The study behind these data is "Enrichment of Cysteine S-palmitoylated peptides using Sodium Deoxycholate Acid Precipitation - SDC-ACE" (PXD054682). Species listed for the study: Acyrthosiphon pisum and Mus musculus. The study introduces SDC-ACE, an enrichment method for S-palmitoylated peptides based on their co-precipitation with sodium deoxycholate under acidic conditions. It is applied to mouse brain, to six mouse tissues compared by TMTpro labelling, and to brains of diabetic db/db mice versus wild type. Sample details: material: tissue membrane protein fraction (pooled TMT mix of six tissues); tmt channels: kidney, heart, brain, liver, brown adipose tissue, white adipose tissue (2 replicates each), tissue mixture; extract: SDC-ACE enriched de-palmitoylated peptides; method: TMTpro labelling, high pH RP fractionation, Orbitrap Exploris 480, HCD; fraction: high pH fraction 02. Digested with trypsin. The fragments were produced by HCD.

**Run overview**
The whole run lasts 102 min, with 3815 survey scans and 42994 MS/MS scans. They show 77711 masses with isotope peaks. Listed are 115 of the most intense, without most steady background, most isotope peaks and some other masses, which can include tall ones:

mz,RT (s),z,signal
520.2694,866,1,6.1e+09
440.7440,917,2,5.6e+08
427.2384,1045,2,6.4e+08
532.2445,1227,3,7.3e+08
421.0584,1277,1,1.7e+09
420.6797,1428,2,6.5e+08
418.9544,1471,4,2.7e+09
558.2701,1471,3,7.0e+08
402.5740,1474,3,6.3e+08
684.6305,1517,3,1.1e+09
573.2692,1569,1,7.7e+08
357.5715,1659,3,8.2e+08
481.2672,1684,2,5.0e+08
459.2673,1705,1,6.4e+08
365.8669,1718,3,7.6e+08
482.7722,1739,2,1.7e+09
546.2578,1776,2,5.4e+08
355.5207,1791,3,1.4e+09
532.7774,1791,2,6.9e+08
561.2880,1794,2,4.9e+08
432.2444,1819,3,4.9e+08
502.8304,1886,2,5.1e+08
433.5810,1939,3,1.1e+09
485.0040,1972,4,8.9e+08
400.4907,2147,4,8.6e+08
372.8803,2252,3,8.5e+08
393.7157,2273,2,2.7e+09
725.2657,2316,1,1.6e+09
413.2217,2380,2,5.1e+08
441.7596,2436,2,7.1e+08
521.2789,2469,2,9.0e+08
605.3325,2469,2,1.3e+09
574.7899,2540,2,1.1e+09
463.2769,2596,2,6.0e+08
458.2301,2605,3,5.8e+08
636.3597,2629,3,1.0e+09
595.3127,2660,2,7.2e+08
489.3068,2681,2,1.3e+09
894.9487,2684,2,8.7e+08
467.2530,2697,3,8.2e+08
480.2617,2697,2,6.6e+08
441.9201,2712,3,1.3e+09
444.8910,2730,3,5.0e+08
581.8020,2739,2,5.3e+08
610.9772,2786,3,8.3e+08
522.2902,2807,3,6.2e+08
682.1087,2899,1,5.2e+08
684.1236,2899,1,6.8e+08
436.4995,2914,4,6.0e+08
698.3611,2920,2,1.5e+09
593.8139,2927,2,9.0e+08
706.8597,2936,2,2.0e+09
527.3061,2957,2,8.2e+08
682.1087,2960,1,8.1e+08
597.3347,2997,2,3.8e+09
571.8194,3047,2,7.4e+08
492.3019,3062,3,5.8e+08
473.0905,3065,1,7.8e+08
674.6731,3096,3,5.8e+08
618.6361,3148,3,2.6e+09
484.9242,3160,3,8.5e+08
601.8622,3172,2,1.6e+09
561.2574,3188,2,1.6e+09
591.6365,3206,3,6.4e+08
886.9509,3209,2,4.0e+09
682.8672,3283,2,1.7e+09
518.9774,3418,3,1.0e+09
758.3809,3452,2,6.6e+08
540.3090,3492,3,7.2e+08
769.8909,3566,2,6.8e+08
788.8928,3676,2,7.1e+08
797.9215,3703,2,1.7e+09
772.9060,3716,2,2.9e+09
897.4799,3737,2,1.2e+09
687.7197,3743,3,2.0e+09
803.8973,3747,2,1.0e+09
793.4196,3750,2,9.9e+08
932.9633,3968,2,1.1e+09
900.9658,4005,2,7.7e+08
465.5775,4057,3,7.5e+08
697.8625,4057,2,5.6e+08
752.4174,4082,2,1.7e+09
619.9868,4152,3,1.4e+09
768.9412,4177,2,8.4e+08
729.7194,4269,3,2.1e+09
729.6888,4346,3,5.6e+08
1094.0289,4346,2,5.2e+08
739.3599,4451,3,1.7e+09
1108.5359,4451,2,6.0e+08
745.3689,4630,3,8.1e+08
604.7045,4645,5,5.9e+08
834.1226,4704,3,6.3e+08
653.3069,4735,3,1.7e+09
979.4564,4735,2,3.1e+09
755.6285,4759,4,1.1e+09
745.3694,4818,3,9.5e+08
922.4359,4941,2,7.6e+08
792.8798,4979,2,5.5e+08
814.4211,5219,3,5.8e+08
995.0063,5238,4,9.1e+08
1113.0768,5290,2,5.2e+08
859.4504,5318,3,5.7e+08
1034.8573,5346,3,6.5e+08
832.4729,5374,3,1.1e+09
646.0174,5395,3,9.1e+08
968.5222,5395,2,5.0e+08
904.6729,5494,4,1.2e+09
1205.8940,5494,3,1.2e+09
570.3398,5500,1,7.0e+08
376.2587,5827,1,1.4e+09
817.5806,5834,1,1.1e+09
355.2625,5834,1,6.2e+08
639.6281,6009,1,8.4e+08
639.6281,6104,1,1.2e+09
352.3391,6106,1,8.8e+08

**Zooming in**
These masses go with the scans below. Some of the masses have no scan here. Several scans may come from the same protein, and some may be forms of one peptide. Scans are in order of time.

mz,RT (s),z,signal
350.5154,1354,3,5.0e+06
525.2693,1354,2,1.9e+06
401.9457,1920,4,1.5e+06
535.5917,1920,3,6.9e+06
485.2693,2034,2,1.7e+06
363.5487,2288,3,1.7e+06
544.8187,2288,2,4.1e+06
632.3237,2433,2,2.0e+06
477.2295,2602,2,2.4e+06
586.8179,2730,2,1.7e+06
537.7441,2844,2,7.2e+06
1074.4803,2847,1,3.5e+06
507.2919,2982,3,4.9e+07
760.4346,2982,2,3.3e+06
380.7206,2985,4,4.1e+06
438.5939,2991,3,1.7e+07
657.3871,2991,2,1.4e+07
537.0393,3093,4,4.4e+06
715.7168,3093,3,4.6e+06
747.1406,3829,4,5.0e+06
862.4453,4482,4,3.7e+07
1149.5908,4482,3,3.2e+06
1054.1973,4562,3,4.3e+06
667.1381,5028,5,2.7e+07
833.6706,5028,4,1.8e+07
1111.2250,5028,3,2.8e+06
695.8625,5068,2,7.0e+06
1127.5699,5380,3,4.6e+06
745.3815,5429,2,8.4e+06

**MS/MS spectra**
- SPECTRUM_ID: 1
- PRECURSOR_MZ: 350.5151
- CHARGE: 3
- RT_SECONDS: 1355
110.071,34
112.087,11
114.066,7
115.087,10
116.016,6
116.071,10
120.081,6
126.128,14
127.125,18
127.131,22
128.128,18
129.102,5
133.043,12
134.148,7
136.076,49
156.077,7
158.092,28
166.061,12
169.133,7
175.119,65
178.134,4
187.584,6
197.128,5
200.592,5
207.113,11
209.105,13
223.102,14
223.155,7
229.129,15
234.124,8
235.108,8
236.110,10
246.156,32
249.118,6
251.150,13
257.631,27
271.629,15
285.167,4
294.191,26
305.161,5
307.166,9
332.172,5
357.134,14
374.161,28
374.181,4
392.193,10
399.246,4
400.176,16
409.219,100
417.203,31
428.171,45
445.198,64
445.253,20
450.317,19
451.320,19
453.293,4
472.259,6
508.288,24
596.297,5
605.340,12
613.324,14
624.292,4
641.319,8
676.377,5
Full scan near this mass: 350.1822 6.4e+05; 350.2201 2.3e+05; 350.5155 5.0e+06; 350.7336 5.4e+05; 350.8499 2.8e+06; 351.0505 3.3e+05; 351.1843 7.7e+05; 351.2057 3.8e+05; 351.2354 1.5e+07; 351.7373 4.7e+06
Leading candidate: C[Carbamidomethyl]GRAPVYAR
Probability: 0.99
Other possibilities: none found
From: Sulfotransferase 1A1 (Sult1a1, P52840)
Fragment annotation:
* 409.219 = y3
* 175.119 = y1
* 445.198 = b4
* 136.076 = Y immonium
* 428.171 = b4-NH3
* 246.156 = y2
* 417.203 = a4
* 374.161 = b3
* 158.092 = y1-NH3
* 508.288 = y4
* 445.253 = y8++
* 229.129 = y2-NH3
* 271.629 = b5++
* 613.324 = a6
* 223.102 = b4++
* 357.134 = b3-NH3
* 133.043 = a1
* 605.340 = y5
* 207.113 = internal YA-CO
* 112.087 = R-NH3 immonium
* 392.193 = y3-NH3
* 641.319 = b6
* 235.108 = internal YA
* 169.133 = internal PV-CO
* 187.584 = b3++
* 676.377 = y6
* 197.128 = internal PV
* 285.167 = internal GRA
* 624.292 = b6-NH3

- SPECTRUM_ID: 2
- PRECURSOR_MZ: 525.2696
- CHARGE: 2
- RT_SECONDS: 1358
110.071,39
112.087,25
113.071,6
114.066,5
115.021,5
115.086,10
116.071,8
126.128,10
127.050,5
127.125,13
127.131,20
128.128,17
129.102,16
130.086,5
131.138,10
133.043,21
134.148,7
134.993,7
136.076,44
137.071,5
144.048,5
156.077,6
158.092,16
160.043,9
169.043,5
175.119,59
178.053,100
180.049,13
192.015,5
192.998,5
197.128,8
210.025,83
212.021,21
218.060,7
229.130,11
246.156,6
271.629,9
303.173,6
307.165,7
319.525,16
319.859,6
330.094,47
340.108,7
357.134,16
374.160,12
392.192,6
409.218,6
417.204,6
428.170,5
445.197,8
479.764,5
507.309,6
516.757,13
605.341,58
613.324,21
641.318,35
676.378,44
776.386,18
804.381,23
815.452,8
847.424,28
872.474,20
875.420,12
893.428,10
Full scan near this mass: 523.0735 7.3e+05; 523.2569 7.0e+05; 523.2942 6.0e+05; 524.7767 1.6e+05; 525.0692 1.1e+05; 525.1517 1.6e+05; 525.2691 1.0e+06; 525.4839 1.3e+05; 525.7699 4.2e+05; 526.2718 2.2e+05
Same neutral mass as scan 1, at another charge and at about the same time. Shared peaks include scan 1's b4, b5++, b6, y1, y2, y3, y5 and y6.
Leading candidate: C[Carbamidomethyl]GRAPVYAR
Probability: 0.99
Other possibilities: none found
From: Sulfotransferase 1A1 (Sult1a1, P52840)
Fragment annotation:
* 175.119 = y1
* 605.341 = y5
* 676.378 = y6
* 136.076 = Y immonium
* 641.318 = b6
* 847.424 = a8
* 112.087 = R-NH3 immonium
* 804.381 = b7
* 133.043 = a1
* 613.324 = a6
* 872.474 = y8-NH3
* 776.386 = a7
* 158.092 = y1-NH3
* 357.134 = b3-NH3
* 516.757 = precursor-NH3++
* 875.420 = b8
* 374.160 = b3
* 229.130 = y2-NH3
* 271.629 = b5++
* 445.197 = b4
* 815.452 = y7-NH3
* 197.128 = internal PV
* 218.060 = b2
* 409.218 = y3
* 417.204 = a4
* 246.156 = y2
* 392.192 = y3-NH3
* 303.173 = y5++
* 428.170 = b4-NH3

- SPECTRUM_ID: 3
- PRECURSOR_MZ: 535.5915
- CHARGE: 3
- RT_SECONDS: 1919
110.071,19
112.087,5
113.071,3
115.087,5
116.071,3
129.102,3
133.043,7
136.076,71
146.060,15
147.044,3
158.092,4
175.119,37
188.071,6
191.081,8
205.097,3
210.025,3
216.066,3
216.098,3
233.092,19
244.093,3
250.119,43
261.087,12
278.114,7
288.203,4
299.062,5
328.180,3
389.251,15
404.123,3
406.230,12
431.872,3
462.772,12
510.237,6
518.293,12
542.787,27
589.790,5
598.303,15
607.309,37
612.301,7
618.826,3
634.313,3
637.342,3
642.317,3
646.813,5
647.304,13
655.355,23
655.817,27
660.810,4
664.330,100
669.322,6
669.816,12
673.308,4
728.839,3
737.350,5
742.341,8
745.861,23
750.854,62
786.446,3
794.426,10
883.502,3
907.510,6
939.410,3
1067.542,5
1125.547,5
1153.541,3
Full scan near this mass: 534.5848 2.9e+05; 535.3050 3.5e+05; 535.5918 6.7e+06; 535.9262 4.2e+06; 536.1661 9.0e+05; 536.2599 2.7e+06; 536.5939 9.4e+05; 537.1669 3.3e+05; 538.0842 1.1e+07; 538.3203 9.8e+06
Leading candidate: NYNEC[Carbamidomethyl]IRHETIR
Probability: 0.99
Other possibilities: none found
From: Ubiquitin-conjugating enzyme E2 Z (Ube2z, Q3UE37)
Fragment annotation:
* 664.330 = y10++
* 136.076 = Y immonium
* 250.119 = a2
* 607.309 = y9++
* 175.119 = y1
* 542.787 = y8++
* 655.817 = y10-NH3++
* 655.355 = y5
* 745.861 = y11++
* 110.071 = H immonium
* 598.303 = y9-H2O++
* 389.251 = y3
* 518.293 = y4
* 462.772 = y7++
* 406.230 = y6++
* 261.087 = b2-NH3
* 794.426 = y6-NH3
* 278.114 = b2
* 133.043 = C(cam) immonium
* 907.510 = y7-NH3
* 1067.542 = y8-NH3
* 737.350 = y11-NH3++
* 112.087 = R-NH3 immonium
* 288.203 = y2
* 158.092 = y1-NH3
* 244.093 = internal NE
* 328.180 = y5++
* 637.342 = y5-H2O
* 216.098 = internal NE-CO
* 404.123 = internal NEC[Carbamidomethyl]

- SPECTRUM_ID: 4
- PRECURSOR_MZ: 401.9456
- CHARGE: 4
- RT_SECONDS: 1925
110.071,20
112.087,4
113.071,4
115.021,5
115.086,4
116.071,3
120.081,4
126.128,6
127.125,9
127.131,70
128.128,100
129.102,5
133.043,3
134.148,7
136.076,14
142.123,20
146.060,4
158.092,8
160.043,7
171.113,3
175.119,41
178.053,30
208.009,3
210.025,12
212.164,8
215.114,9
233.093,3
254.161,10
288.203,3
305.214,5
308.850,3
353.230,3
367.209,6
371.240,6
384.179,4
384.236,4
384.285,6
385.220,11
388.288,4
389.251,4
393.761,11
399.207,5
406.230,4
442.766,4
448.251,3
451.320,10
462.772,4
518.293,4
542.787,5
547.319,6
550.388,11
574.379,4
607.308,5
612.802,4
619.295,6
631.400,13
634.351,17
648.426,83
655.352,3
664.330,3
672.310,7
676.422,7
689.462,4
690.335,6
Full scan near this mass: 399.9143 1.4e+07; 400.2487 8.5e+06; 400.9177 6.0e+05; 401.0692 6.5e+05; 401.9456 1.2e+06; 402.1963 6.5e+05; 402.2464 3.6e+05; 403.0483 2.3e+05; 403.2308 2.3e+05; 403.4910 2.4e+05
The same neutral mass as scan 3, at another charge and at about the same time. Shared peaks include scan 3's y3, y4, y5, y6++, y7++, y8++, y9++ and y10++.
Leading candidate: NYNEC[Carbamidomethyl]IRHETIR
Probability: 0.99
Other possibilities: none found
From: Ubiquitin-conjugating enzyme E2 Z (Ube2z, Q3UE37)
Fragment annotation:
* 175.119 = y1
* 110.071 = H immonium
* 136.076 = Y immonium
* 158.092 = y1-NH3
* 371.240 = y3-H2O
* 542.787 = y8++
* 607.308 = y9++
* 389.251 = y3
* 462.772 = y7++
* 112.087 = R-NH3 immonium
* 406.230 = y6++
* 518.293 = y4
* 655.352 = y5
* 308.850 = y7+++
* 288.203 = y2
* 664.330 = y10++
* 133.043 = C(cam) immonium

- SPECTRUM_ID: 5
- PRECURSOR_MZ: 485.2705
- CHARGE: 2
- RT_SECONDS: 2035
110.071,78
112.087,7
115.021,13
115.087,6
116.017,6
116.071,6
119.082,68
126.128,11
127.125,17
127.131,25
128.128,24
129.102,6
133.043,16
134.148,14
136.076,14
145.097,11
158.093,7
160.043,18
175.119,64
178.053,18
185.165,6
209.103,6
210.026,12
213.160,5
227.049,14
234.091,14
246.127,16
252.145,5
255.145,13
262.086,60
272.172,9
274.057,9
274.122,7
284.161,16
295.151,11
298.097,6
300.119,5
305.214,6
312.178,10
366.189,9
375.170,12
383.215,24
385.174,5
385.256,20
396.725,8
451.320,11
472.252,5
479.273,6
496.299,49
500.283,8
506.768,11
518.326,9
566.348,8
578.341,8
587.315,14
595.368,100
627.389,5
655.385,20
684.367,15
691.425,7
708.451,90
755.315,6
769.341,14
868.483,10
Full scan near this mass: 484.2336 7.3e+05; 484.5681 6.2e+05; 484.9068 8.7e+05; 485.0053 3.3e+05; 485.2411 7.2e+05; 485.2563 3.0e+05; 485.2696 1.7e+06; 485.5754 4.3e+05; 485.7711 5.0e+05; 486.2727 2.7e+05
Leading candidate: TC[Carbamidomethyl]IVIAHR
Probability: 0.99
Other possibilities: none found
From: Phosphatidylcholine translocator ABCB4 (Abcb4, P21440) (or a close relative)
Fragment annotation:
* 595.368 = y5
* 708.451 = y6
* 110.071 = H immonium
* 175.119 = y1
* 262.086 = b2
* 496.299 = y4
* 383.215 = y3
* 246.127 = internal C[Carbamidomethyl]I-CO
* 133.043 = C(cam) immonium
* 234.091 = a2
* 375.170 = b3
* 295.151 = y2-NH3
* 868.483 = y7
* 312.178 = y2
* 366.189 = y3-NH3
* 578.341 = y5-NH3
* 691.425 = y6-NH3
* 158.093 = y1-NH3
* 112.087 = R-NH3 immonium
* 274.122 = internal C[Carbamidomethyl]I
* 209.103 = internal AH
* 185.165 = internal IV-CO
* 479.273 = y4-NH3
* 213.160 = internal IV
Probable second peptide in the scan: C[Carbamidomethyl]HRLSDPSDLPR/3 at m/z 484.91, with y2 272.172, b2 298.097, y3 385.256, y4 500.283, y5 587.315, y6 684.367, b6 769.341

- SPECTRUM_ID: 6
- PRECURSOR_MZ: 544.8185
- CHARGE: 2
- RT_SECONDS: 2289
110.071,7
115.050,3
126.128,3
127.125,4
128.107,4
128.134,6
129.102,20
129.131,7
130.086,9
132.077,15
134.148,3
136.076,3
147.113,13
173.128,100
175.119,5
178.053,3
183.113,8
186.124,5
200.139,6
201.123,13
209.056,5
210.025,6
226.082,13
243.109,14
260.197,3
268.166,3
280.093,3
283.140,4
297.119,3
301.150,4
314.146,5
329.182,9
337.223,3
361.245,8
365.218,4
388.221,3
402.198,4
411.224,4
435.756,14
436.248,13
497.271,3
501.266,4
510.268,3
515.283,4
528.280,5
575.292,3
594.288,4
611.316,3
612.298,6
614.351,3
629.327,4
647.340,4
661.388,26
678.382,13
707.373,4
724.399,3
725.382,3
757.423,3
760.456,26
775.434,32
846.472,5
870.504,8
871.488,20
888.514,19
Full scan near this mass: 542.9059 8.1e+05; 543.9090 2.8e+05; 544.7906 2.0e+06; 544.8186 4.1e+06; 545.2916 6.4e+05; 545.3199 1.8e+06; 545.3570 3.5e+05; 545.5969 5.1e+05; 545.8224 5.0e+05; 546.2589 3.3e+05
Leading candidate: SIQVDGKTIK
Probability: 0.99
Other possibilities: none found
From: Ras-related protein Rab-11B (Rab11b, P46638) (or a close relative)
Fragment annotation:
* 173.128 = a2
* 661.388 = y6
* 760.456 = y7
* 871.488 = y8-NH3
* 129.102 = y1-H2O
* 888.514 = y8
* 435.756 = y8-H2O++
* 147.113 = y1
* 201.123 = b2
* 436.248 = y8-NH3++
* 329.182 = b3
* 130.086 = y1-NH3
* 870.504 = y8-H2O
* 183.113 = b2-H2O
* 361.245 = y3
* 186.124 = internal GK
* 301.150 = internal DGK
* 402.198 = internal DGKT
* 411.224 = b4-NH3
* 260.197 = y2

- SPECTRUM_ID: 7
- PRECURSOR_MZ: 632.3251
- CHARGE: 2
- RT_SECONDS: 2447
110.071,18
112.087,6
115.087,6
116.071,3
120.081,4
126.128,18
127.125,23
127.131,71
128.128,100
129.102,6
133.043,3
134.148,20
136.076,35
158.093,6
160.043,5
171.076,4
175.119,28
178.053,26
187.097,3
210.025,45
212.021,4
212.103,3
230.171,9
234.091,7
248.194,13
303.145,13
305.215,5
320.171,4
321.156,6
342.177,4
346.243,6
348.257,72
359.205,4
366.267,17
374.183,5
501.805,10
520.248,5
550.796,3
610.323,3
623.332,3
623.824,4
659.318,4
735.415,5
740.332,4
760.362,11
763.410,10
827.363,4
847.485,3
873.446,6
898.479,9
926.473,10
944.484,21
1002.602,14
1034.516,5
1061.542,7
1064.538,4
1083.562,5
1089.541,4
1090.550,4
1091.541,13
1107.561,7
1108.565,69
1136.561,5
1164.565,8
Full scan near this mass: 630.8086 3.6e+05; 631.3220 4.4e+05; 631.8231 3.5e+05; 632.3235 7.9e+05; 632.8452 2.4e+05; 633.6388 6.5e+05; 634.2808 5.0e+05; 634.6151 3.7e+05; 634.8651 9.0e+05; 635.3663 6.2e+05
Leading candidate: YRAITSAYYR
Probability: 0.90
Other possibilities: none found
From: Ras-related protein Rab-11B (Rab11b, P46638) (or a close relative)
Fragment annotation:
* 136.076 = Y immonium
* 175.119 = y1
* 944.484 = y8
* 303.145 = b2-NH3
* 760.362 = y6
* 926.473 = b8
* 763.410 = b7
* 898.479 = a8
* 1061.542 = a9
* 873.446 = y7
* 158.093 = y1-NH3
* 112.087 = R-NH3 immonium
* 321.156 = y2-NH3
* 1083.562 = y9-NH3
* 735.415 = a7
* 374.183 = b3-NH3
* 1090.550 = b9 isotope
* 659.318 = y5
* 320.171 = b2
* 1089.541 = b9
* 550.796 = y9++

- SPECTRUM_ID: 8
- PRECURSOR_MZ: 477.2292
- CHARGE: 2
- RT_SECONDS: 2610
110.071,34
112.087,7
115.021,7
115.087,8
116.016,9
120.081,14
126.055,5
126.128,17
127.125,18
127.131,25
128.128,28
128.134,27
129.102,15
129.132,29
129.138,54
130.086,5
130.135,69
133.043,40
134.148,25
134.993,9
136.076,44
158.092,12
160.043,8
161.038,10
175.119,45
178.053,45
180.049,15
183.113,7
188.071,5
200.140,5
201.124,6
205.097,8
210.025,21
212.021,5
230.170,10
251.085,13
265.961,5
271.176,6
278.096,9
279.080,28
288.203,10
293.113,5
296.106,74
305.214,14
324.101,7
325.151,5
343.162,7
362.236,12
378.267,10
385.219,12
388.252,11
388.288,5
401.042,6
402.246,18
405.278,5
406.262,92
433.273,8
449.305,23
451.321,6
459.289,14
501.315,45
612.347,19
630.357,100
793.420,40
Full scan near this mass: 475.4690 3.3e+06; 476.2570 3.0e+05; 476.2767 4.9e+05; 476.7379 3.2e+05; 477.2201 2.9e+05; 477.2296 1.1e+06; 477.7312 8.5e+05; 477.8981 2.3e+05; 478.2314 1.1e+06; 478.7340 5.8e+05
Leading candidate: C[Carbamidomethyl]YEVNLR
Probability: 0.99
Other possibilities: none found
From: Cytosolic endo-beta-N-acetylglucosaminidase (Engase, Q8BX80)
Fragment annotation:
* 630.357 = y5
* 296.106 = a2
* 501.315 = y4
* 175.119 = y1
* 136.076 = Y immonium
* 133.043 = a1
* 793.420 = y6
* 612.347 = y5-H2O
* 402.246 = y3
* 158.092 = y1-NH3
* 385.219 = y3-NH3
* 288.203 = y2
* 324.101 = b2
* 343.162 = internal EVN
* 112.087 = R-NH3 immonium
* 271.176 = y2-NH3
* 325.151 = internal EVN-H2O

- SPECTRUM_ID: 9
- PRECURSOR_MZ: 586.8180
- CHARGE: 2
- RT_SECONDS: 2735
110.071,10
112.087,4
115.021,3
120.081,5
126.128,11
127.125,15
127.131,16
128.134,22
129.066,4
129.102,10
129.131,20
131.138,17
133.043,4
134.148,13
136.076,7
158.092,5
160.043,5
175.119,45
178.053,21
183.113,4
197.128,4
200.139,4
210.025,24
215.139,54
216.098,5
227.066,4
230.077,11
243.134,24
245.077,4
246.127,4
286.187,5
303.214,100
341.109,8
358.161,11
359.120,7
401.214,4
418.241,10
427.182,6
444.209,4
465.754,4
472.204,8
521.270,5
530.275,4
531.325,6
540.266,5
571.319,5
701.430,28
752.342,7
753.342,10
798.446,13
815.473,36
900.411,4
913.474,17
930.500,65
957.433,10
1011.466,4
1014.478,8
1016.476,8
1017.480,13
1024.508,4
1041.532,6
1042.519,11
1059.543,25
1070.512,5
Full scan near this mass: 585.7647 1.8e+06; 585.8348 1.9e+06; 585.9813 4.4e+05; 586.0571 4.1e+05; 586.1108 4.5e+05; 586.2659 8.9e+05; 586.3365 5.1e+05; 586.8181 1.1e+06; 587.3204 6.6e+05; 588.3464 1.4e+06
Leading candidate: LEDNLGIDKR
Probability: 0.99
Other possibilities: none found
From: Excitatory amino acid transporter 2 (Slc1a2, P43006)
Fragment annotation:
* 303.214 = y2
* 930.500 = y8
* 215.139 = a2
* 175.119 = y1
* 815.473 = y7
* 701.430 = y6
* 1059.543 = y9
* 243.134 = b2
* 913.474 = y8-NH3
* 798.446 = y7-NH3
* 230.077 = internal DN
* 1042.519 = y9-NH3
* 358.161 = b3
* 418.241 = y3
* 472.204 = b4
* 341.109 = internal EDN-H2O
* 359.120 = internal EDN
* 1041.532 = y9-H2O
* 531.325 = y4
* 571.319 = y5-NH3
* 521.270 = y9-H2O++
* 158.092 = y1-NH3
* 286.187 = y2-NH3
* 530.275 = y9++
* 465.754 = y8++
* 444.209 = a4
* 227.066 = internal ED-H2O
* 401.214 = y3-NH3
* 112.087 = R-NH3 immonium
* 245.077 = internal ED

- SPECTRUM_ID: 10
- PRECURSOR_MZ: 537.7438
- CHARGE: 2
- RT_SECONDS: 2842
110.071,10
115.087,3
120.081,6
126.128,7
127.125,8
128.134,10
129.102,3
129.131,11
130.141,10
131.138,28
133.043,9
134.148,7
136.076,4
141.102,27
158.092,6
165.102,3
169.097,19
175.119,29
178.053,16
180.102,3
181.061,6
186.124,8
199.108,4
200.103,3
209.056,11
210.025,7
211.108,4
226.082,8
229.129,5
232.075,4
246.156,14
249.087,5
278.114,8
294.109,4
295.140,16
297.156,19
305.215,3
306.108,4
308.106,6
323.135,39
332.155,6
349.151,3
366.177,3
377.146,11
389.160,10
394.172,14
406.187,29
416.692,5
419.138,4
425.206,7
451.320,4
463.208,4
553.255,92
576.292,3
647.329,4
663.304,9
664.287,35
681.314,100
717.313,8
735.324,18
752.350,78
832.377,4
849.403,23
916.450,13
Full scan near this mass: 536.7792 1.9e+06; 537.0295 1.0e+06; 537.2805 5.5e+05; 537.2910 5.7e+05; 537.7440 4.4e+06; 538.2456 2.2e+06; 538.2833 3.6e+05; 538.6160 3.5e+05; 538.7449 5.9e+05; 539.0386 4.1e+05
Leading candidate: [Gln->pyro-Glu]-QNPAQFC[Carbamidomethyl]AR
Probability: 0.99
Other possibilities: none found
From: Reticulophagy regulator 2 (Retreg2, Q6NS82)
Fragment annotation:
* 681.314 = y5
* 553.255 = y4
* 752.350 = y6
* 323.135 = b3
* 664.287 = y5-NH3
* 406.187 = y3
* 175.119 = y1
* 141.102 = internal PA-CO
* 849.403 = y7
* 297.156 = internal PAQ
* 169.097 = internal PA
* 735.324 = y6-NH3
* 295.140 = a3
* 394.172 = b4
* 246.156 = y2
* 209.056 = b2-NH3
* 377.146 = b4-NH3
* 389.160 = y3-NH3
* 133.043 = C(cam) immonium
* 226.082 = b2
* 425.206 = y7++
* 158.092 = y1-NH3
* 120.081 = F immonium
* 308.106 = internal FC[Carbamidomethyl]
* 416.692 = y7-NH3++
* 229.129 = y2-NH3
* 306.108 = b3-NH3
* 832.377 = y7-NH3
* 232.075 = internal C[Carbamidomethyl]A
* 366.177 = a4
* 200.103 = internal AQ

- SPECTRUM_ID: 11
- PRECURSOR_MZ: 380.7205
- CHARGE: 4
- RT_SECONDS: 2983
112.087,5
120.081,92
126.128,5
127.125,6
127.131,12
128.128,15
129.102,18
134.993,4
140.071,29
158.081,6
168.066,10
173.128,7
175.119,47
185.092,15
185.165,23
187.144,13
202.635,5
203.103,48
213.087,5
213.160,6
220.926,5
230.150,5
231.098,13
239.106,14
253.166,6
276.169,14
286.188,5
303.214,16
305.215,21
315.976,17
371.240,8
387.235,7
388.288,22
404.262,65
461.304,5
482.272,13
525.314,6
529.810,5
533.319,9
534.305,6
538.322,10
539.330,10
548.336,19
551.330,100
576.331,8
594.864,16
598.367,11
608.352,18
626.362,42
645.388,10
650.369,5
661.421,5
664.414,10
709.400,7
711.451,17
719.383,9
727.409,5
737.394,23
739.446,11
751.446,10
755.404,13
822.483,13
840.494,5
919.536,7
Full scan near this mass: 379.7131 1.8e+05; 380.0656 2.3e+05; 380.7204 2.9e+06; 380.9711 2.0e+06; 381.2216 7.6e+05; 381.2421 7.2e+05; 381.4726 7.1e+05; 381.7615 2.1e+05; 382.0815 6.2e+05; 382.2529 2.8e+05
Leading candidate: TETIRPASIFTKR
Probability: 0.99
Other possibilities: none found
From: Carnitine O-palmitoyltransferase 2, mitochondrial (Cpt2, P52825)
Fragment annotation:
* 551.330 = y4
* 120.081 = F immonium
* 404.262 = y3
* 203.103 = a2
* 175.119 = y1
* 594.864 = y10++
* 303.214 = y2
* 276.169 = y4++
* 822.483 = y7
* 231.098 = b2
* 664.414 = y5
* 538.322 = y9++
* 751.446 = y6
* 645.388 = y11++
* 533.319 = y4-H2O
* 371.240 = internal TIR
* 919.536 = y8
* 387.235 = y3-NH3
* 534.305 = y4-NH3
* 286.188 = y2-NH3
* 213.087 = b2-H2O
* 529.810 = y9-NH3++
* 112.087 = R-NH3 immonium
* 202.635 = y3++
* 230.150 = internal TK

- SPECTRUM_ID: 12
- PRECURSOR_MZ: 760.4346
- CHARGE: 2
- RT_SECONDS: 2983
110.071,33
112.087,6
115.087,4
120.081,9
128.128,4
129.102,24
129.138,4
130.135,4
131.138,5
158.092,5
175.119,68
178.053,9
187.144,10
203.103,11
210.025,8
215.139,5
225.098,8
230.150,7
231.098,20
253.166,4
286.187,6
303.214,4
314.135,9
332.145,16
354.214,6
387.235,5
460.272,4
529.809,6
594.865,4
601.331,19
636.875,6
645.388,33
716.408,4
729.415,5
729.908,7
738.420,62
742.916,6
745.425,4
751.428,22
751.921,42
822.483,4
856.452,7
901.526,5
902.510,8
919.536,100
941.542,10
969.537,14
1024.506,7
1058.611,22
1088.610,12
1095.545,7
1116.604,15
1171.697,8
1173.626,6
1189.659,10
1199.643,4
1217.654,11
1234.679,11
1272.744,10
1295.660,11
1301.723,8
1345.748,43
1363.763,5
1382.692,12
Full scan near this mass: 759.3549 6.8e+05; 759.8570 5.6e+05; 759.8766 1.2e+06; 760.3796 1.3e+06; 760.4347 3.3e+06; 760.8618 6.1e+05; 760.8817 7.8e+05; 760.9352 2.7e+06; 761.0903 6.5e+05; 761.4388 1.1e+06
The same neutral mass as scan 11, at another charge and at about the same time. The peaks in common include that scan's b2, y1, y2, y7, y8, y10++ and y11++.
Leading candidate: TETIRPASIFTKR
Probability: 0.99
Other possibilities: none found
From: Carnitine O-palmitoyltransferase 2, mitochondrial (Cpt2, P52825)
Fragment annotation:
* 919.536 = y8
* 175.119 = y1
* 1345.748 = b12
* 751.921 = precursor-NH3++
* 645.388 = y11++
* 751.428 = precursor-H2O++
* 1058.611 = y9-NH3
* 231.098 = b2
* 601.331 = b5
* 332.145 = b3
* 1116.604 = b10
* 969.537 = b9
* 1088.610 = a10
* 203.103 = a2
* 1217.654 = b11
* 1272.744 = y11-NH3
* 941.542 = a9
* 1189.659 = a11
* 187.144 = internal TI-CO
* 120.081 = F immonium
* 314.135 = b3-H2O
* 1171.697 = y10-NH3
* 902.510 = y8-NH3
* 856.452 = b8
* 230.150 = internal TK
* 112.087 = R-NH3 immonium
* 286.187 = y2-NH3
* 636.875 = y11-NH3++
* 529.809 = y9-NH3++
* 215.139 = internal TI
* 158.092 = y1-NH3
* 387.235 = y3-NH3
* 901.526 = y8-H2O
* 303.214 = y2
* 594.865 = y10++
* 822.483 = y7
* 1199.643 = b11-H2O
* 460.272 = y8++

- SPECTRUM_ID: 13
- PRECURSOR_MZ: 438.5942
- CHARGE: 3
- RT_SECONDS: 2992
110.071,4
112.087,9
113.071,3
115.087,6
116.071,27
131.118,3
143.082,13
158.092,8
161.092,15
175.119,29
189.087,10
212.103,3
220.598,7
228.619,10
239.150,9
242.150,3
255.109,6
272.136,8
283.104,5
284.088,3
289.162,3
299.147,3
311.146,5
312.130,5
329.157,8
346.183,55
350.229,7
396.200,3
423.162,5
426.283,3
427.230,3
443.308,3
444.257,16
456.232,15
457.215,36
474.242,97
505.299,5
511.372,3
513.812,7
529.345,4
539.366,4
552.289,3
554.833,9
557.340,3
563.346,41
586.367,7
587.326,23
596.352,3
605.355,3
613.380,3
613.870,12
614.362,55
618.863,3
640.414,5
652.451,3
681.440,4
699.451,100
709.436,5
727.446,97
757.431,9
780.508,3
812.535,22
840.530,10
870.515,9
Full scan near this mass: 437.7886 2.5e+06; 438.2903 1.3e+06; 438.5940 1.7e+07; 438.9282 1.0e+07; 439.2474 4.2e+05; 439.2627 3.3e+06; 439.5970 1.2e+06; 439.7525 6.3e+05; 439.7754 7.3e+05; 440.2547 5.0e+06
Leading candidate: STVRIGLIQGNR
Probability: 0.99
Other possibilities: none found
From: ATP-dependent 6-phosphofructokinase, muscle type (Pfkm, P47857)
Fragment annotation:
* 699.451 = a7
* 474.242 = y4
* 727.446 = b7
* 614.362 = b6
* 346.183 = y3
* 563.346 = y10++
* 457.215 = y4-NH3
* 175.119 = y1
* 587.326 = y5
* 812.535 = a8
* 444.257 = b4
* 456.232 = y4-H2O
* 161.092 = a2
* 613.870 = y11++
* 840.530 = b8
* 189.087 = b2
* 757.431 = y7
* 870.515 = y8
* 112.087 = R-NH3 immonium
* 554.833 = y10-NH3++
* 329.157 = y3-NH3
* 158.092 = y1-NH3
* 272.136 = y2-NH3
* 513.812 = y9++
* 586.367 = a6
* 709.436 = b7-H2O
* 505.299 = y9-NH3++
* 529.345 = a5
* 289.162 = y2
* 427.230 = b4-NH3
* 557.340 = b5
* 596.352 = b6-H2O
* 242.150 = internal IQ
* 605.355 = y11-NH3++
* 426.283 = internal VRIG

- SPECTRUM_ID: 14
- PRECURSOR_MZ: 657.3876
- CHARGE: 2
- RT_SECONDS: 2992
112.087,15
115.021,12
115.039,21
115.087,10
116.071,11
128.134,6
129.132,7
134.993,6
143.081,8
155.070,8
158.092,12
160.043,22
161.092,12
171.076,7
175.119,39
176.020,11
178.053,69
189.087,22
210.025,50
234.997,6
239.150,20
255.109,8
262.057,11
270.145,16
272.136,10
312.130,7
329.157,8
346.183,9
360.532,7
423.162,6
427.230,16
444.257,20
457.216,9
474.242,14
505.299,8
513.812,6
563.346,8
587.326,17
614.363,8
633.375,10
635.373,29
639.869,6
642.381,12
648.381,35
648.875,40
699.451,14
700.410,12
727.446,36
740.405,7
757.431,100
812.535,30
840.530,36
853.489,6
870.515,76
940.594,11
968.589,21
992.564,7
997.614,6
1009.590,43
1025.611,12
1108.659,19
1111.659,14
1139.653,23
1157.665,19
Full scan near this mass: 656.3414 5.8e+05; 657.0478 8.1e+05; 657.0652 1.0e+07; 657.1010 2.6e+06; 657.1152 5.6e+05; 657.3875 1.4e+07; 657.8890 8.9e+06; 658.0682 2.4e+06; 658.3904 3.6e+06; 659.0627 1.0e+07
The same neutral mass as scan 13, at another charge and at about the same time. Shared peaks include scan 13's y1, y3, y4, y5, y7, y8, y9++ and y10++.
Leading candidate: STVRIGLIQGNR
Probability: 0.99
Other possibilities: none found
From: ATP-dependent 6-phosphofructokinase, muscle type (Pfkm, P47857)
Fragment annotation:
* 757.431 = y7
* 870.515 = y8
* 1009.590 = y9-NH3
* 648.875 = precursor-NH3++
* 175.119 = y1
* 727.446 = b7
* 840.530 = b8
* 648.381 = precursor-H2O++
* 812.535 = a8
* 1139.653 = b11
* 189.087 = b2
* 968.589 = b9
* 444.257 = b4
* 1108.659 = y10-NH3
* 587.326 = y5
* 270.145 = b3-H2O
* 427.230 = b4-NH3
* 112.087 = R-NH3 immonium
* 1111.659 = a11
* 474.242 = y4
* 699.451 = a7
* 158.092 = y1-NH3
* 700.410 = y6
* 161.092 = a2
* 1025.611 = b10
* 940.594 = a9
* 272.136 = y2-NH3
* 346.183 = y3
* 457.216 = y4-NH3
* 505.299 = y9-NH3++
* 614.363 = b6
* 563.346 = y10++
* 329.157 = y3-NH3
* 740.405 = y7-NH3
* 171.076 = b2-H2O
* 513.812 = y9++
* 997.614 = a10
* 853.489 = y8-NH3

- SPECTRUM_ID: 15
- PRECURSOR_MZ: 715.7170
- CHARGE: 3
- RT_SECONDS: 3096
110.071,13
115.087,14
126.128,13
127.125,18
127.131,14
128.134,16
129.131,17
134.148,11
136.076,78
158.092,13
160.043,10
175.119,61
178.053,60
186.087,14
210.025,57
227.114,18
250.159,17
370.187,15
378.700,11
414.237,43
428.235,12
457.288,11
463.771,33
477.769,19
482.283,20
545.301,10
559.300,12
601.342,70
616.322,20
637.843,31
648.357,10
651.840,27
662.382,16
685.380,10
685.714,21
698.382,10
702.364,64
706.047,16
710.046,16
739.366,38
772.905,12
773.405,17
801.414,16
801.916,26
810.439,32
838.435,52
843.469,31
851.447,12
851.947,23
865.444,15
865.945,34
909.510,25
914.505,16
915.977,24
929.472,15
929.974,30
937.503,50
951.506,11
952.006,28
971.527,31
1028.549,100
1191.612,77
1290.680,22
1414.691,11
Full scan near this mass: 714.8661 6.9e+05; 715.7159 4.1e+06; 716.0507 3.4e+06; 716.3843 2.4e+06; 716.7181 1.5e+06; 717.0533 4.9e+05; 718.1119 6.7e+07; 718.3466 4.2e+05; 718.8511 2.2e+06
Leading candidate: SRVRPC[Carbamidomethyl]VVYGGAEIGQQIR
Probability: 0.99
Other possibilities: none found
From: ATP-dependent RNA helicase DDX3X (Ddx3x, Q62167)
Fragment annotation:
* 1028.549 = y10
* 136.076 = Y immonium
* 1191.612 = y11
* 601.342 = y5
* 175.119 = y1
* 838.435 = b7-NH3
* 937.503 = b8-NH3
* 739.366 = b6-NH3
* 843.469 = y7
* 971.527 = y9
* 929.974 = b17++ isotope
* 651.840 = b12++
* 801.916 = b15++ isotope
* 1290.680 = y12
* 616.322 = b11++
* 482.283 = b4-NH3
* 477.769 = b8++
* 227.114 = b2-NH3
* 250.159 = b4++
* 773.405 = b14++ isotope
* 710.046 = precursor-NH3+++
* 801.414 = b15++
* 914.505 = y8
* 865.444 = b16++
* 370.187 = b6-NH3++
* 929.472 = b17++
* 186.087 = internal GQ
* 158.092 = y1-NH3
* 428.235 = b7++
* 772.905 = b14++
* 559.300 = b9++
* 378.700 = b6++
* 951.506 = y17++
* 1414.691 = b13-NH3

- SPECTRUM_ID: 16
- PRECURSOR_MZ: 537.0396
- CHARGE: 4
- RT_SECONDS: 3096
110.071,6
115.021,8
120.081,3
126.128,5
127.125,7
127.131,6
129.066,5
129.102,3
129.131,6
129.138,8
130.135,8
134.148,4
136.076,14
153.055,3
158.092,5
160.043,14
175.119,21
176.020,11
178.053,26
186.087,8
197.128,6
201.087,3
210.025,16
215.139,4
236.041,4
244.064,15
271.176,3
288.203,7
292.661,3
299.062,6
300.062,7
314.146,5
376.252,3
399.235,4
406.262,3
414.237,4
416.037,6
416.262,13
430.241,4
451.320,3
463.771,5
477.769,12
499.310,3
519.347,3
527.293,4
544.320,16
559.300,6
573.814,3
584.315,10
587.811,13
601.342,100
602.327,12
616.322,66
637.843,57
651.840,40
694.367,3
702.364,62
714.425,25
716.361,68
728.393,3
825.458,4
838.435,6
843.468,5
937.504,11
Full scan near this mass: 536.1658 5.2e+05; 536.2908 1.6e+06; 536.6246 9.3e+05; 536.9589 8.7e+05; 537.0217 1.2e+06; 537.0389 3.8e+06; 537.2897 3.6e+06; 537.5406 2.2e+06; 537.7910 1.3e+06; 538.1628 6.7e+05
The same neutral mass as scan 15, at another charge and at about the same time. The peaks in common include that scan's b8++, b9++, b11++, b12++, y1, y5 and y7.
Leading candidate: SRVRPC[Carbamidomethyl]VVYGGAEIGQQIR
Probability: 0.99
Other possibilities: none found
From: ATP-dependent RNA helicase DDX3X (Ddx3x, Q62167)
Fragment annotation:
* 601.342 = y5
* 716.361 = b13++
* 616.322 = b11++
* 651.840 = b12++
* 714.425 = y6
* 175.119 = y1
* 544.320 = y4
* 136.076 = Y immonium
* 587.811 = b10++
* 416.262 = y3
* 477.769 = b8++
* 937.504 = b8-NH3
* 584.315 = y5-NH3
* 186.087 = internal GQ
* 288.203 = y2
* 838.435 = b7-NH3
* 559.300 = b9++
* 129.066 = internal GA
* 158.092 = y1-NH3
* 314.146 = internal GQQ
* 843.468 = y7
* 825.458 = y7-H2O
* 399.235 = y3-NH3
* 527.293 = y4-NH3
* 499.310 = b4
* 201.087 = internal AE
* 271.176 = y2-NH3
* 292.661 = y5-NH3++

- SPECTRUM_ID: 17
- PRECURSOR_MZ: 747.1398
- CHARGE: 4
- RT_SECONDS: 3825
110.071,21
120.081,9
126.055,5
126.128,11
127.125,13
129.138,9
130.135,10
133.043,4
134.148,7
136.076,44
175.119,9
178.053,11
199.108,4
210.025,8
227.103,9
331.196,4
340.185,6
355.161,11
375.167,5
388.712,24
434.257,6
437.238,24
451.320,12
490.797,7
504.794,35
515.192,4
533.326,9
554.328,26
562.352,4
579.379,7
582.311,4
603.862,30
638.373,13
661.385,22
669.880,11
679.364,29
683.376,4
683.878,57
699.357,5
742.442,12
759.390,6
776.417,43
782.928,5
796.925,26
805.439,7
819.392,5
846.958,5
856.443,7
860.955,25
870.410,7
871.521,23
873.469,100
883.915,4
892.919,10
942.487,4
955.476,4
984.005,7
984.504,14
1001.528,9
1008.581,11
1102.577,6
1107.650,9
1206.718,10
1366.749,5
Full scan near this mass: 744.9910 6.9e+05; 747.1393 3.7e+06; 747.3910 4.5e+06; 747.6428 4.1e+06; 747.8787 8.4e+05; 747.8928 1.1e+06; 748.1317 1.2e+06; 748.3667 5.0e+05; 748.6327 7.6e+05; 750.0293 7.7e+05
Leading candidate: no peptide assigned

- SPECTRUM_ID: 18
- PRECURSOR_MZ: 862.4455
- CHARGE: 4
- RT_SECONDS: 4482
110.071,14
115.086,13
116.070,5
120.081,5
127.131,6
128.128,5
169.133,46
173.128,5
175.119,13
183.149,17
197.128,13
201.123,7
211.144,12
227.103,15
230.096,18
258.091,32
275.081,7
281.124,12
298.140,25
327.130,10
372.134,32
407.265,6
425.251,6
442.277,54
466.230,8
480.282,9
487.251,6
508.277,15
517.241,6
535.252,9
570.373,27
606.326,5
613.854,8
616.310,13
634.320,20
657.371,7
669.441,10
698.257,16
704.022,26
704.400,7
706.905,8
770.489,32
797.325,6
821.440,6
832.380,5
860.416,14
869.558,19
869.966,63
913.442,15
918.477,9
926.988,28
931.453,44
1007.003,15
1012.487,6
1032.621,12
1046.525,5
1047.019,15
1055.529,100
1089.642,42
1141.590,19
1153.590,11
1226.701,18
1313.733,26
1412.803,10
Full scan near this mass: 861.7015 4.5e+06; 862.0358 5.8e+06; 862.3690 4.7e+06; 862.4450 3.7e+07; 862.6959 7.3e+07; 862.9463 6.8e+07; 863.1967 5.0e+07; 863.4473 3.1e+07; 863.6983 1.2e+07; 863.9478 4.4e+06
Leading candidate: VTGTQFPEAPLPVPC[Carbamidomethyl]NPNDVSHGYVTVKPGIR
Probability: 0.99
Other possibilities: none found
From: Bifunctional epoxide hydrolase 2 (Ephx2, P34914)
Fragment annotation:
* 1055.529 = y19++
* 869.966 = y16++
* 442.277 = y4
* 169.133 = internal PV-CO
* 931.453 = b9
* 1089.642 = y10
* 770.489 = y7
* 372.134 = internal PC[Carbamidomethyl]N
* 258.091 = internal PC[Carbamidomethyl]
* 926.988 = y17++
* 570.373 = y5
* 1313.733 = y12
* 704.022 = y19+++
* 298.140 = internal PEA
* 634.320 = b6
* 869.558 = y8
* 1141.590 = b11
* 230.096 = internal PC[Carbamidomethyl]-CO
* 1226.701 = y11
* 183.149 = internal PL-CO
* 698.257 = internal PC[Carbamidomethyl]NPND
* 1047.019 = y19-NH3++
* 227.103 = internal PE
* 508.277 = internal PEAPL
* 1007.003 = y18++
* 913.442 = b9-H2O
* 110.071 = H immonium
* 860.416 = b8
* 197.128 = internal PV
* 616.310 = b6-H2O
* 175.119 = y1
* 211.144 = internal PL
* 1032.621 = y9
* 1153.590 = y21++
* 669.441 = y6
* 1412.803 = y13
* 327.130 = internal PND
* 918.477 = y17-NH3++
* 613.854 = y11++
* 706.905 = y13++
* 275.081 = internal C[Carbamidomethyl]N
* 201.123 = b2
* 657.371 = y12++
* 425.251 = y4-NH3
* 487.251 = b5
* 821.440 = y15++
* 407.265 = internal PLPV
* 173.128 = a2
* 1046.525 = y19-H2O++
* 606.326 = a6
* 120.081 = F immonium

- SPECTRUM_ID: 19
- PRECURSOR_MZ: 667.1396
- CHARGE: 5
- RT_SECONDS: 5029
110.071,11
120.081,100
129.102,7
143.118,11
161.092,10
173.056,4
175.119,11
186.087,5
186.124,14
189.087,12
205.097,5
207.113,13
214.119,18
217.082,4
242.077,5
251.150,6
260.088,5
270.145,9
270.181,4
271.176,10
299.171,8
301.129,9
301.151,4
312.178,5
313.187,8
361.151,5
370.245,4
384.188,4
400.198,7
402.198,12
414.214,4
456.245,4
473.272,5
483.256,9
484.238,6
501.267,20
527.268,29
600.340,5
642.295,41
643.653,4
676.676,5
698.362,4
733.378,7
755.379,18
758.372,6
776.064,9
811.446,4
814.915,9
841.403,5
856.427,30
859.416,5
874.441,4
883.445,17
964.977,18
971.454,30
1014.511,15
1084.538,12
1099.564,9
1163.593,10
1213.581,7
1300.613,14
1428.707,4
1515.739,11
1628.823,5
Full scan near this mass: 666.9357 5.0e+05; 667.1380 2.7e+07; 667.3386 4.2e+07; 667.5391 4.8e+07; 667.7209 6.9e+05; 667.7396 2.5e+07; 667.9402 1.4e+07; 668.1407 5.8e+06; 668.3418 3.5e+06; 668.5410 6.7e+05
Leading candidate: TSVNVVGDSFGAGIVYHLSKSELDTIDSQHR
Probability: 0.99
Other possibilities: none found
From: Excitatory amino acid transporter 2 (Slc1a2, P43006)
Fragment annotation:
* 120.081 = F immonium
* 642.295 = y5
* 971.454 = y8
* 856.427 = y7
* 527.268 = y4
* 501.267 = b5
* 755.379 = y6
* 964.977 = y16++
* 214.119 = internal VN
* 883.445 = y15++
* 1014.511 = y17++
* 186.124 = internal VN-CO
* 1300.613 = y11
* 1084.538 = y9
* 189.087 = b2
* 402.198 = b4
* 110.071 = H immonium
* 175.119 = y1
* 1515.739 = y13
* 161.092 = a2
* 1163.593 = y21++
* 776.064 = y21+++
* 1099.564 = y19++
* 270.145 = b3-H2O
* 814.915 = y14++
* 301.129 = internal YH
* 483.256 = b5-H2O
* 299.171 = internal GAGI
* 313.187 = internal VNV
* 400.198 = internal VYH
* 733.378 = y19+++
* 1213.581 = y10
* 758.372 = y13++
* 484.238 = b5-NH3
* 251.150 = internal HL
* 312.178 = y2
* 260.088 = internal GDS
* 473.272 = a5
* 859.416 = b9
* 1628.823 = y14
* 841.403 = b9-H2O
* 676.676 = y17+++
* 205.097 = internal FG
* 242.077 = internal GDS-H2O
* 600.340 = b6
* 186.087 = internal GAG
* 301.151 = internal SVN
* 643.653 = y16+++
* 414.214 = internal YHL
* 874.441 = y15-H2O++
* 173.056 = internal GD
* 384.188 = b4-H2O
* 270.181 = internal GIV
* 217.082 = internal SE
* 1428.707 = y12

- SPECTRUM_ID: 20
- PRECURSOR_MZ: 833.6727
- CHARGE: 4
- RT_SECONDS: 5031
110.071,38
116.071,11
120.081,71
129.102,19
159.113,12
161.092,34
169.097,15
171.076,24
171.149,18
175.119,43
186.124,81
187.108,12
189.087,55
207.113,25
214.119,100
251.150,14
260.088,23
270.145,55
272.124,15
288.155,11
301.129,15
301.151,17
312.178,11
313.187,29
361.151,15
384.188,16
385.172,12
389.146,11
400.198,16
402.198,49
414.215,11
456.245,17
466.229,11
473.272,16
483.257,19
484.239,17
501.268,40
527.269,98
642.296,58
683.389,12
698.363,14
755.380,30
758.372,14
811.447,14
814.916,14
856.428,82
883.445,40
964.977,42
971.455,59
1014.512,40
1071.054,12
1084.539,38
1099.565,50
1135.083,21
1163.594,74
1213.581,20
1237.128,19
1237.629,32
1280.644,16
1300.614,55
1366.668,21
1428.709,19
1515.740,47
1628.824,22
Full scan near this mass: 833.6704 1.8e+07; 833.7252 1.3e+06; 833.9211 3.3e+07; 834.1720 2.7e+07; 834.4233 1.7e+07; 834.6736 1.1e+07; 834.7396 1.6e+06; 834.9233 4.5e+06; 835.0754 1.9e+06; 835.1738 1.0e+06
The same neutral mass as scan 19, in a different charge state and at about the same time. The peaks in common include scan 19's y13++, y14, y14++, y15++, y16++, y17++, y19++ and y21++.
Leading candidate: TSVNVVGDSFGAGIVYHLSKSELDTIDSQHR
Probability: 0.99
Other possibilities: none found
From: Excitatory amino acid transporter 2 (Slc1a2, P43006)
Fragment annotation:
* 214.119 = internal VN
* 527.269 = y4
* 856.428 = y7
* 186.124 = internal VN-CO
* 1163.594 = y21++
* 120.081 = F immonium
* 971.455 = y8
* 642.296 = y5
* 270.145 = b3-H2O
* 1300.614 = y11
* 189.087 = b2
* 1099.565 = y19++
* 402.198 = b4
* 1515.740 = y13
* 175.119 = y1
* 964.977 = y16++
* 883.445 = y15++
* 1014.512 = y17++
* 501.268 = b5
* 110.071 = H immonium
* 1084.539 = y9
* 161.092 = a2
* 1237.629 = y22++ isotope
* 755.380 = y6
* 313.187 = internal VNV
* 171.076 = b2-H2O
* 260.088 = internal GDS
* 1628.824 = y14
* 1135.083 = y20++
* 1366.668 = y25++
* 1213.581 = y10
* 1237.128 = y22++
* 1428.709 = y12
* 483.257 = b5-H2O
* 484.239 = b5-NH3
* 301.151 = internal SVN
* 384.188 = b4-H2O
* 400.198 = internal VYH
* 473.272 = a5
* 1280.644 = y23++
* 301.129 = internal YH
* 169.097 = internal SV-H2O
* 272.124 = internal VGD
* 251.150 = internal HL
* 814.916 = y14++
* 758.372 = y13++
* 159.113 = internal SV-CO
* 385.172 = b4-NH3
* 187.108 = internal SV
* 1071.054 = y18++
* 414.215 = internal YHL
* 288.155 = b3
* 312.178 = y2

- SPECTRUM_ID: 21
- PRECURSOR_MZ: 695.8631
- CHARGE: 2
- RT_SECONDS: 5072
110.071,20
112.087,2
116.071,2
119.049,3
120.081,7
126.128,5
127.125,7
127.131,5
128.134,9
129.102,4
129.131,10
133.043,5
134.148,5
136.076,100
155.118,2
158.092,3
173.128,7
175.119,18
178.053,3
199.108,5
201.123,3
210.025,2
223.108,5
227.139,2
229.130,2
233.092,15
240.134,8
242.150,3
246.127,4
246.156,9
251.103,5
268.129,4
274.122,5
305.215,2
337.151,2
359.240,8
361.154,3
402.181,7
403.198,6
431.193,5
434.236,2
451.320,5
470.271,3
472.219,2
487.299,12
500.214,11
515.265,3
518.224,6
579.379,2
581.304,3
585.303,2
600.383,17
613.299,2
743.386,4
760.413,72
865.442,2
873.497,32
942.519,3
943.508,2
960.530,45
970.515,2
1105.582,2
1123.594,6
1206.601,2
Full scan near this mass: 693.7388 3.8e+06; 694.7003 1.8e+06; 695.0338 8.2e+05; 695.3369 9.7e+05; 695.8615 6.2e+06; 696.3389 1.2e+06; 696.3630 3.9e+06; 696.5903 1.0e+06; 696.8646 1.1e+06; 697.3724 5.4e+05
Leading candidate: [Gln->pyro-Glu]-QGVYSIC[Carbamidomethyl]LQLAR
Probability: 0.99
Other possibilities: none found
From: Ubiquitin carboxyl-terminal hydrolase 24 (Usp24, B1AY13)
Fragment annotation:
* 136.076 = Y immonium
* 760.413 = y6
* 960.530 = y8
* 873.497 = y7
* 175.119 = y1
* 600.383 = y5
* 487.299 = y4
* 500.214 = b5-H2O
* 246.156 = y2
* 359.240 = y3
* 240.134 = a3
* 173.128 = internal SI-CO
* 402.181 = internal C[Carbamidomethyl]LQ
* 403.198 = a4
* 518.224 = b5
* 1123.594 = y9
* 251.103 = b3-NH3
* 274.122 = internal IC[Carbamidomethyl]
* 431.193 = b4
* 133.043 = C(cam) immonium
* 743.386 = y6-NH3
* 246.127 = internal IC[Carbamidomethyl]-CO
* 268.129 = b3
* 242.150 = internal LQ
* 942.519 = y8-H2O
* 201.123 = internal SI
* 158.092 = y1-NH3
* 361.154 = internal SIC[Carbamidomethyl]
* 470.271 = y4-NH3
* 515.265 = internal IC[Carbamidomethyl]LQ
* 613.299 = b6-H2O
* 229.130 = y2-NH3
* 1105.582 = y9-H2O
* 943.508 = y8-NH3
* 112.087 = R-NH3 immonium

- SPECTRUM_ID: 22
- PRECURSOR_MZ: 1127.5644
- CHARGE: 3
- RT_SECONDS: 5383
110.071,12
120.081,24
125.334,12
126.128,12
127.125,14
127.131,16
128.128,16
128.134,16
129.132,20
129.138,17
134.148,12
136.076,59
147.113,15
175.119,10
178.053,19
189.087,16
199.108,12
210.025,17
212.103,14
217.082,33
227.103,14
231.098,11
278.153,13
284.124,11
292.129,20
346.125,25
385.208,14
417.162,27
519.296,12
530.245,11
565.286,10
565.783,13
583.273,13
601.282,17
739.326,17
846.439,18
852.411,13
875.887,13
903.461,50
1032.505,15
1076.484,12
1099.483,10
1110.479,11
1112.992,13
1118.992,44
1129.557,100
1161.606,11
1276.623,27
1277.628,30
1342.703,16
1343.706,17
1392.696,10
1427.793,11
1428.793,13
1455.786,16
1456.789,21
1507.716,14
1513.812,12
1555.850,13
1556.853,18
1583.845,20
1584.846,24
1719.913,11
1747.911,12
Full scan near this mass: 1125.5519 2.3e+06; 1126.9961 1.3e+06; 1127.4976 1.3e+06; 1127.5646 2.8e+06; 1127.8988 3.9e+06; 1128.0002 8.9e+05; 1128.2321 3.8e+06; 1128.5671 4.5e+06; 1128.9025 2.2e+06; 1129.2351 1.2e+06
Leading candidate: SEEALALPRDFLLGAYQTEFPEGPTEQLMK
Probability: 0.99
Other possibilities: none found
From: Bifunctional epoxide hydrolase 2 (Ephx2, P34914)
Fragment annotation:
* 1129.557 = y10
* 136.076 = Y immonium
* 903.461 = y8
* 217.082 = b2
* 1277.628 = y11 isotope
* 417.162 = b4
* 1276.623 = y11
* 346.125 = b3
* 1584.846 = b15 isotope
* 120.081 = F immonium
* 1456.789 = b13 isotope
* 1583.845 = b15
* 292.129 = internal YQ
* 846.439 = y7
* 1556.853 = a15 isotope
* 601.282 = b6
* 1343.706 = b12 isotope
* 1455.786 = b13
* 189.087 = a2
* 1342.703 = b12
* 1032.505 = y9
* 147.113 = y1
* 227.103 = internal PE
* 385.208 = internal EALA
* 1428.793 = a13 isotope
* 1555.850 = a15
* 565.783 = y10++ isotope
* 583.273 = b6-H2O
* 278.153 = y2
* 519.296 = y4
* 199.108 = internal PT
* 284.124 = internal PEG
* 1427.793 = a13
* 530.245 = b5
* 231.098 = internal TE
* 565.286 = y10++

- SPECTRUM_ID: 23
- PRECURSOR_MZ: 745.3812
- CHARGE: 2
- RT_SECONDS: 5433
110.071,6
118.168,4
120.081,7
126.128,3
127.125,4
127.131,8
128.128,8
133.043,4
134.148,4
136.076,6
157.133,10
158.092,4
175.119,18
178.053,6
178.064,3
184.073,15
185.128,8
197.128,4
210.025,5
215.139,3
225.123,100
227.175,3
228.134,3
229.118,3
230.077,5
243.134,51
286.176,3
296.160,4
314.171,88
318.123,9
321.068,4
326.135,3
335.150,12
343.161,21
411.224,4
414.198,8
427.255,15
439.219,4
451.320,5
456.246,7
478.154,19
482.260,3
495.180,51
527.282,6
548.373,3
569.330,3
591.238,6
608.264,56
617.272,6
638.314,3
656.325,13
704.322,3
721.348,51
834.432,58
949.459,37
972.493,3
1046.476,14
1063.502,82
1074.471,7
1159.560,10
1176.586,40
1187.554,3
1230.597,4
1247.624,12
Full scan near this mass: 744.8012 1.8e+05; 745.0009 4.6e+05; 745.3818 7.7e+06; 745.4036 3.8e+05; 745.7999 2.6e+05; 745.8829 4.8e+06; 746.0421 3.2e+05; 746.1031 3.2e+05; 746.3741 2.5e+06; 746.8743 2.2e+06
Leading candidate: [Acetyl]-SLALNDLLIC[Carbamidomethyl]C[Carbamidomethyl]R
Probability: 0.99
Other possibilities: none found
From: Serine-protein kinase ATM (Atm, Q62388)
Fragment annotation:
* 225.123 = b2-H2O
* 314.171 = b3
* 1063.502 = y8
* 834.432 = y6
* 608.264 = y4
* 495.180 = y3
* 721.348 = y5
* 243.134 = b2
* 1176.586 = y9
* 949.459 = y7
* 343.161 = internal LND
* 478.154 = y3-NH3
* 175.119 = y1
* 427.255 = b4
* 1046.476 = y8-NH3
* 656.325 = b6
* 1247.624 = y10
* 335.150 = y2
* 157.133 = internal LA-CO
* 1159.560 = y9-NH3
* 318.123 = y2-NH3
* 185.128 = internal LA
* 414.198 = internal ALND
* 456.246 = internal LNDL
* 591.238 = y4-NH3
* 230.077 = internal ND
* 158.092 = y1-NH3
* 1230.597 = y10-NH3
* 133.043 = C(cam) immonium
* 321.068 = internal C[Carbamidomethyl]C[Carbamidomethyl]
* 296.160 = b3-H2O
* 286.176 = a3
* 215.139 = a2
* 228.134 = internal LN
* 227.175 = internal LL
* 229.118 = internal DL
* 704.322 = y5-NH3
* 638.314 = b6-H2O

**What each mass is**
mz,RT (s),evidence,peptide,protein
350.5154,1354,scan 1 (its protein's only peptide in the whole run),C[Carbamidomethyl]GRAPVYAR,Sult1a1 (rests on one peptide)
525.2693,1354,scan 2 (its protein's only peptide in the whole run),C[Carbamidomethyl]GRAPVYAR,Sult1a1 (rests on one peptide)
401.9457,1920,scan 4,NYNEC[Carbamidomethyl]IRHETIR,Ube2z
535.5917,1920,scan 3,NYNEC[Carbamidomethyl]IRHETIR,Ube2z
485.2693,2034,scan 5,TC[Carbamidomethyl]IVIAHR,Abcb4 (or a close relative)
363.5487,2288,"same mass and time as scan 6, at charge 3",SIQVDGKTIK,Rab11b (or a close relative)
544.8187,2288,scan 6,SIQVDGKTIK,Rab11b (or a close relative)
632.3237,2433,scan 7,YRAITSAYYR,Rab11b (or a close relative)
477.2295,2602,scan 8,C[Carbamidomethyl]YEVNLR,Engase
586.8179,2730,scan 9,LEDNLGIDKR,Slc1a2
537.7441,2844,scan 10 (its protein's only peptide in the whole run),[Gln->pyro-Glu]-QNPAQFC[Carbamidomethyl]AR,Retreg2 (rests on one peptide)
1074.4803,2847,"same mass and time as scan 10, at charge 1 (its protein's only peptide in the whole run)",[Gln->pyro-Glu]-QNPAQFC[Carbamidomethyl]AR,Retreg2 (rests on one peptide)
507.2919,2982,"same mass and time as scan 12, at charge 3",TETIRPASIFTKR,Cpt2
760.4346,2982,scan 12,TETIRPASIFTKR,Cpt2
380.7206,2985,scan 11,TETIRPASIFTKR,Cpt2
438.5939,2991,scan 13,STVRIGLIQGNR,Pfkm
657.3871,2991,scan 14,STVRIGLIQGNR,Pfkm
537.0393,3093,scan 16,SRVRPC[Carbamidomethyl]VVYGGAEIGQQIR,Ddx3x
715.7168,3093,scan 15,SRVRPC[Carbamidomethyl]VVYGGAEIGQQIR,Ddx3x
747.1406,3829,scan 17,unassigned,-
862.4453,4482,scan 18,VTGTQFPEAPLPVPC[Carbamidomethyl]NPNDVSHGYVTVKPGIR,Ephx2
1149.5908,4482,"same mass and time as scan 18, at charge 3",VTGTQFPEAPLPVPC[Carbamidomethyl]NPNDVSHGYVTVKPGIR,Ephx2
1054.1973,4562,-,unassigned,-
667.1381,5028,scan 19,TSVNVVGDSFGAGIVYHLSKSELDTIDSQHR,Slc1a2
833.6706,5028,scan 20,TSVNVVGDSFGAGIVYHLSKSELDTIDSQHR,Slc1a2
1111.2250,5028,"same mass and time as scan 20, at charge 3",TSVNVVGDSFGAGIVYHLSKSELDTIDSQHR,Slc1a2
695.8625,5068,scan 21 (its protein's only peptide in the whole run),[Gln->pyro-Glu]-QGVYSIC[Carbamidomethyl]LQLAR,Usp24 (rests on one peptide)
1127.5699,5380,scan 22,SEEALALPRDFLLGAYQTEFPEGPTEQLMK,Ephx2
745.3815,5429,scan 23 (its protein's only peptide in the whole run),[Acetyl]-SLALNDLLIC[Carbamidomethyl]C[Carbamidomethyl]R,Atm (rests on one peptide)

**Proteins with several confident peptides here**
- Scans 6 and 7: 2 peptides of Ras-related protein Rab-11B (Rab11b, P46638). These scans cover residues 52-61 and 73-82 of its 218 residues. Each could also come from a close relative.
- Scans 9, 19 and 20: 2 peptides of Excitatory amino acid transporter 2 (Slc1a2, P43006). These scans cover residues 374-383 and 478-508 of its 572 residues.
- Scans 18 and 22: 2 peptides of Bifunctional epoxide hydrolase 2 (Ephx2, P34914). These scans cover residues 26-55 and 216-247 of its 554 residues.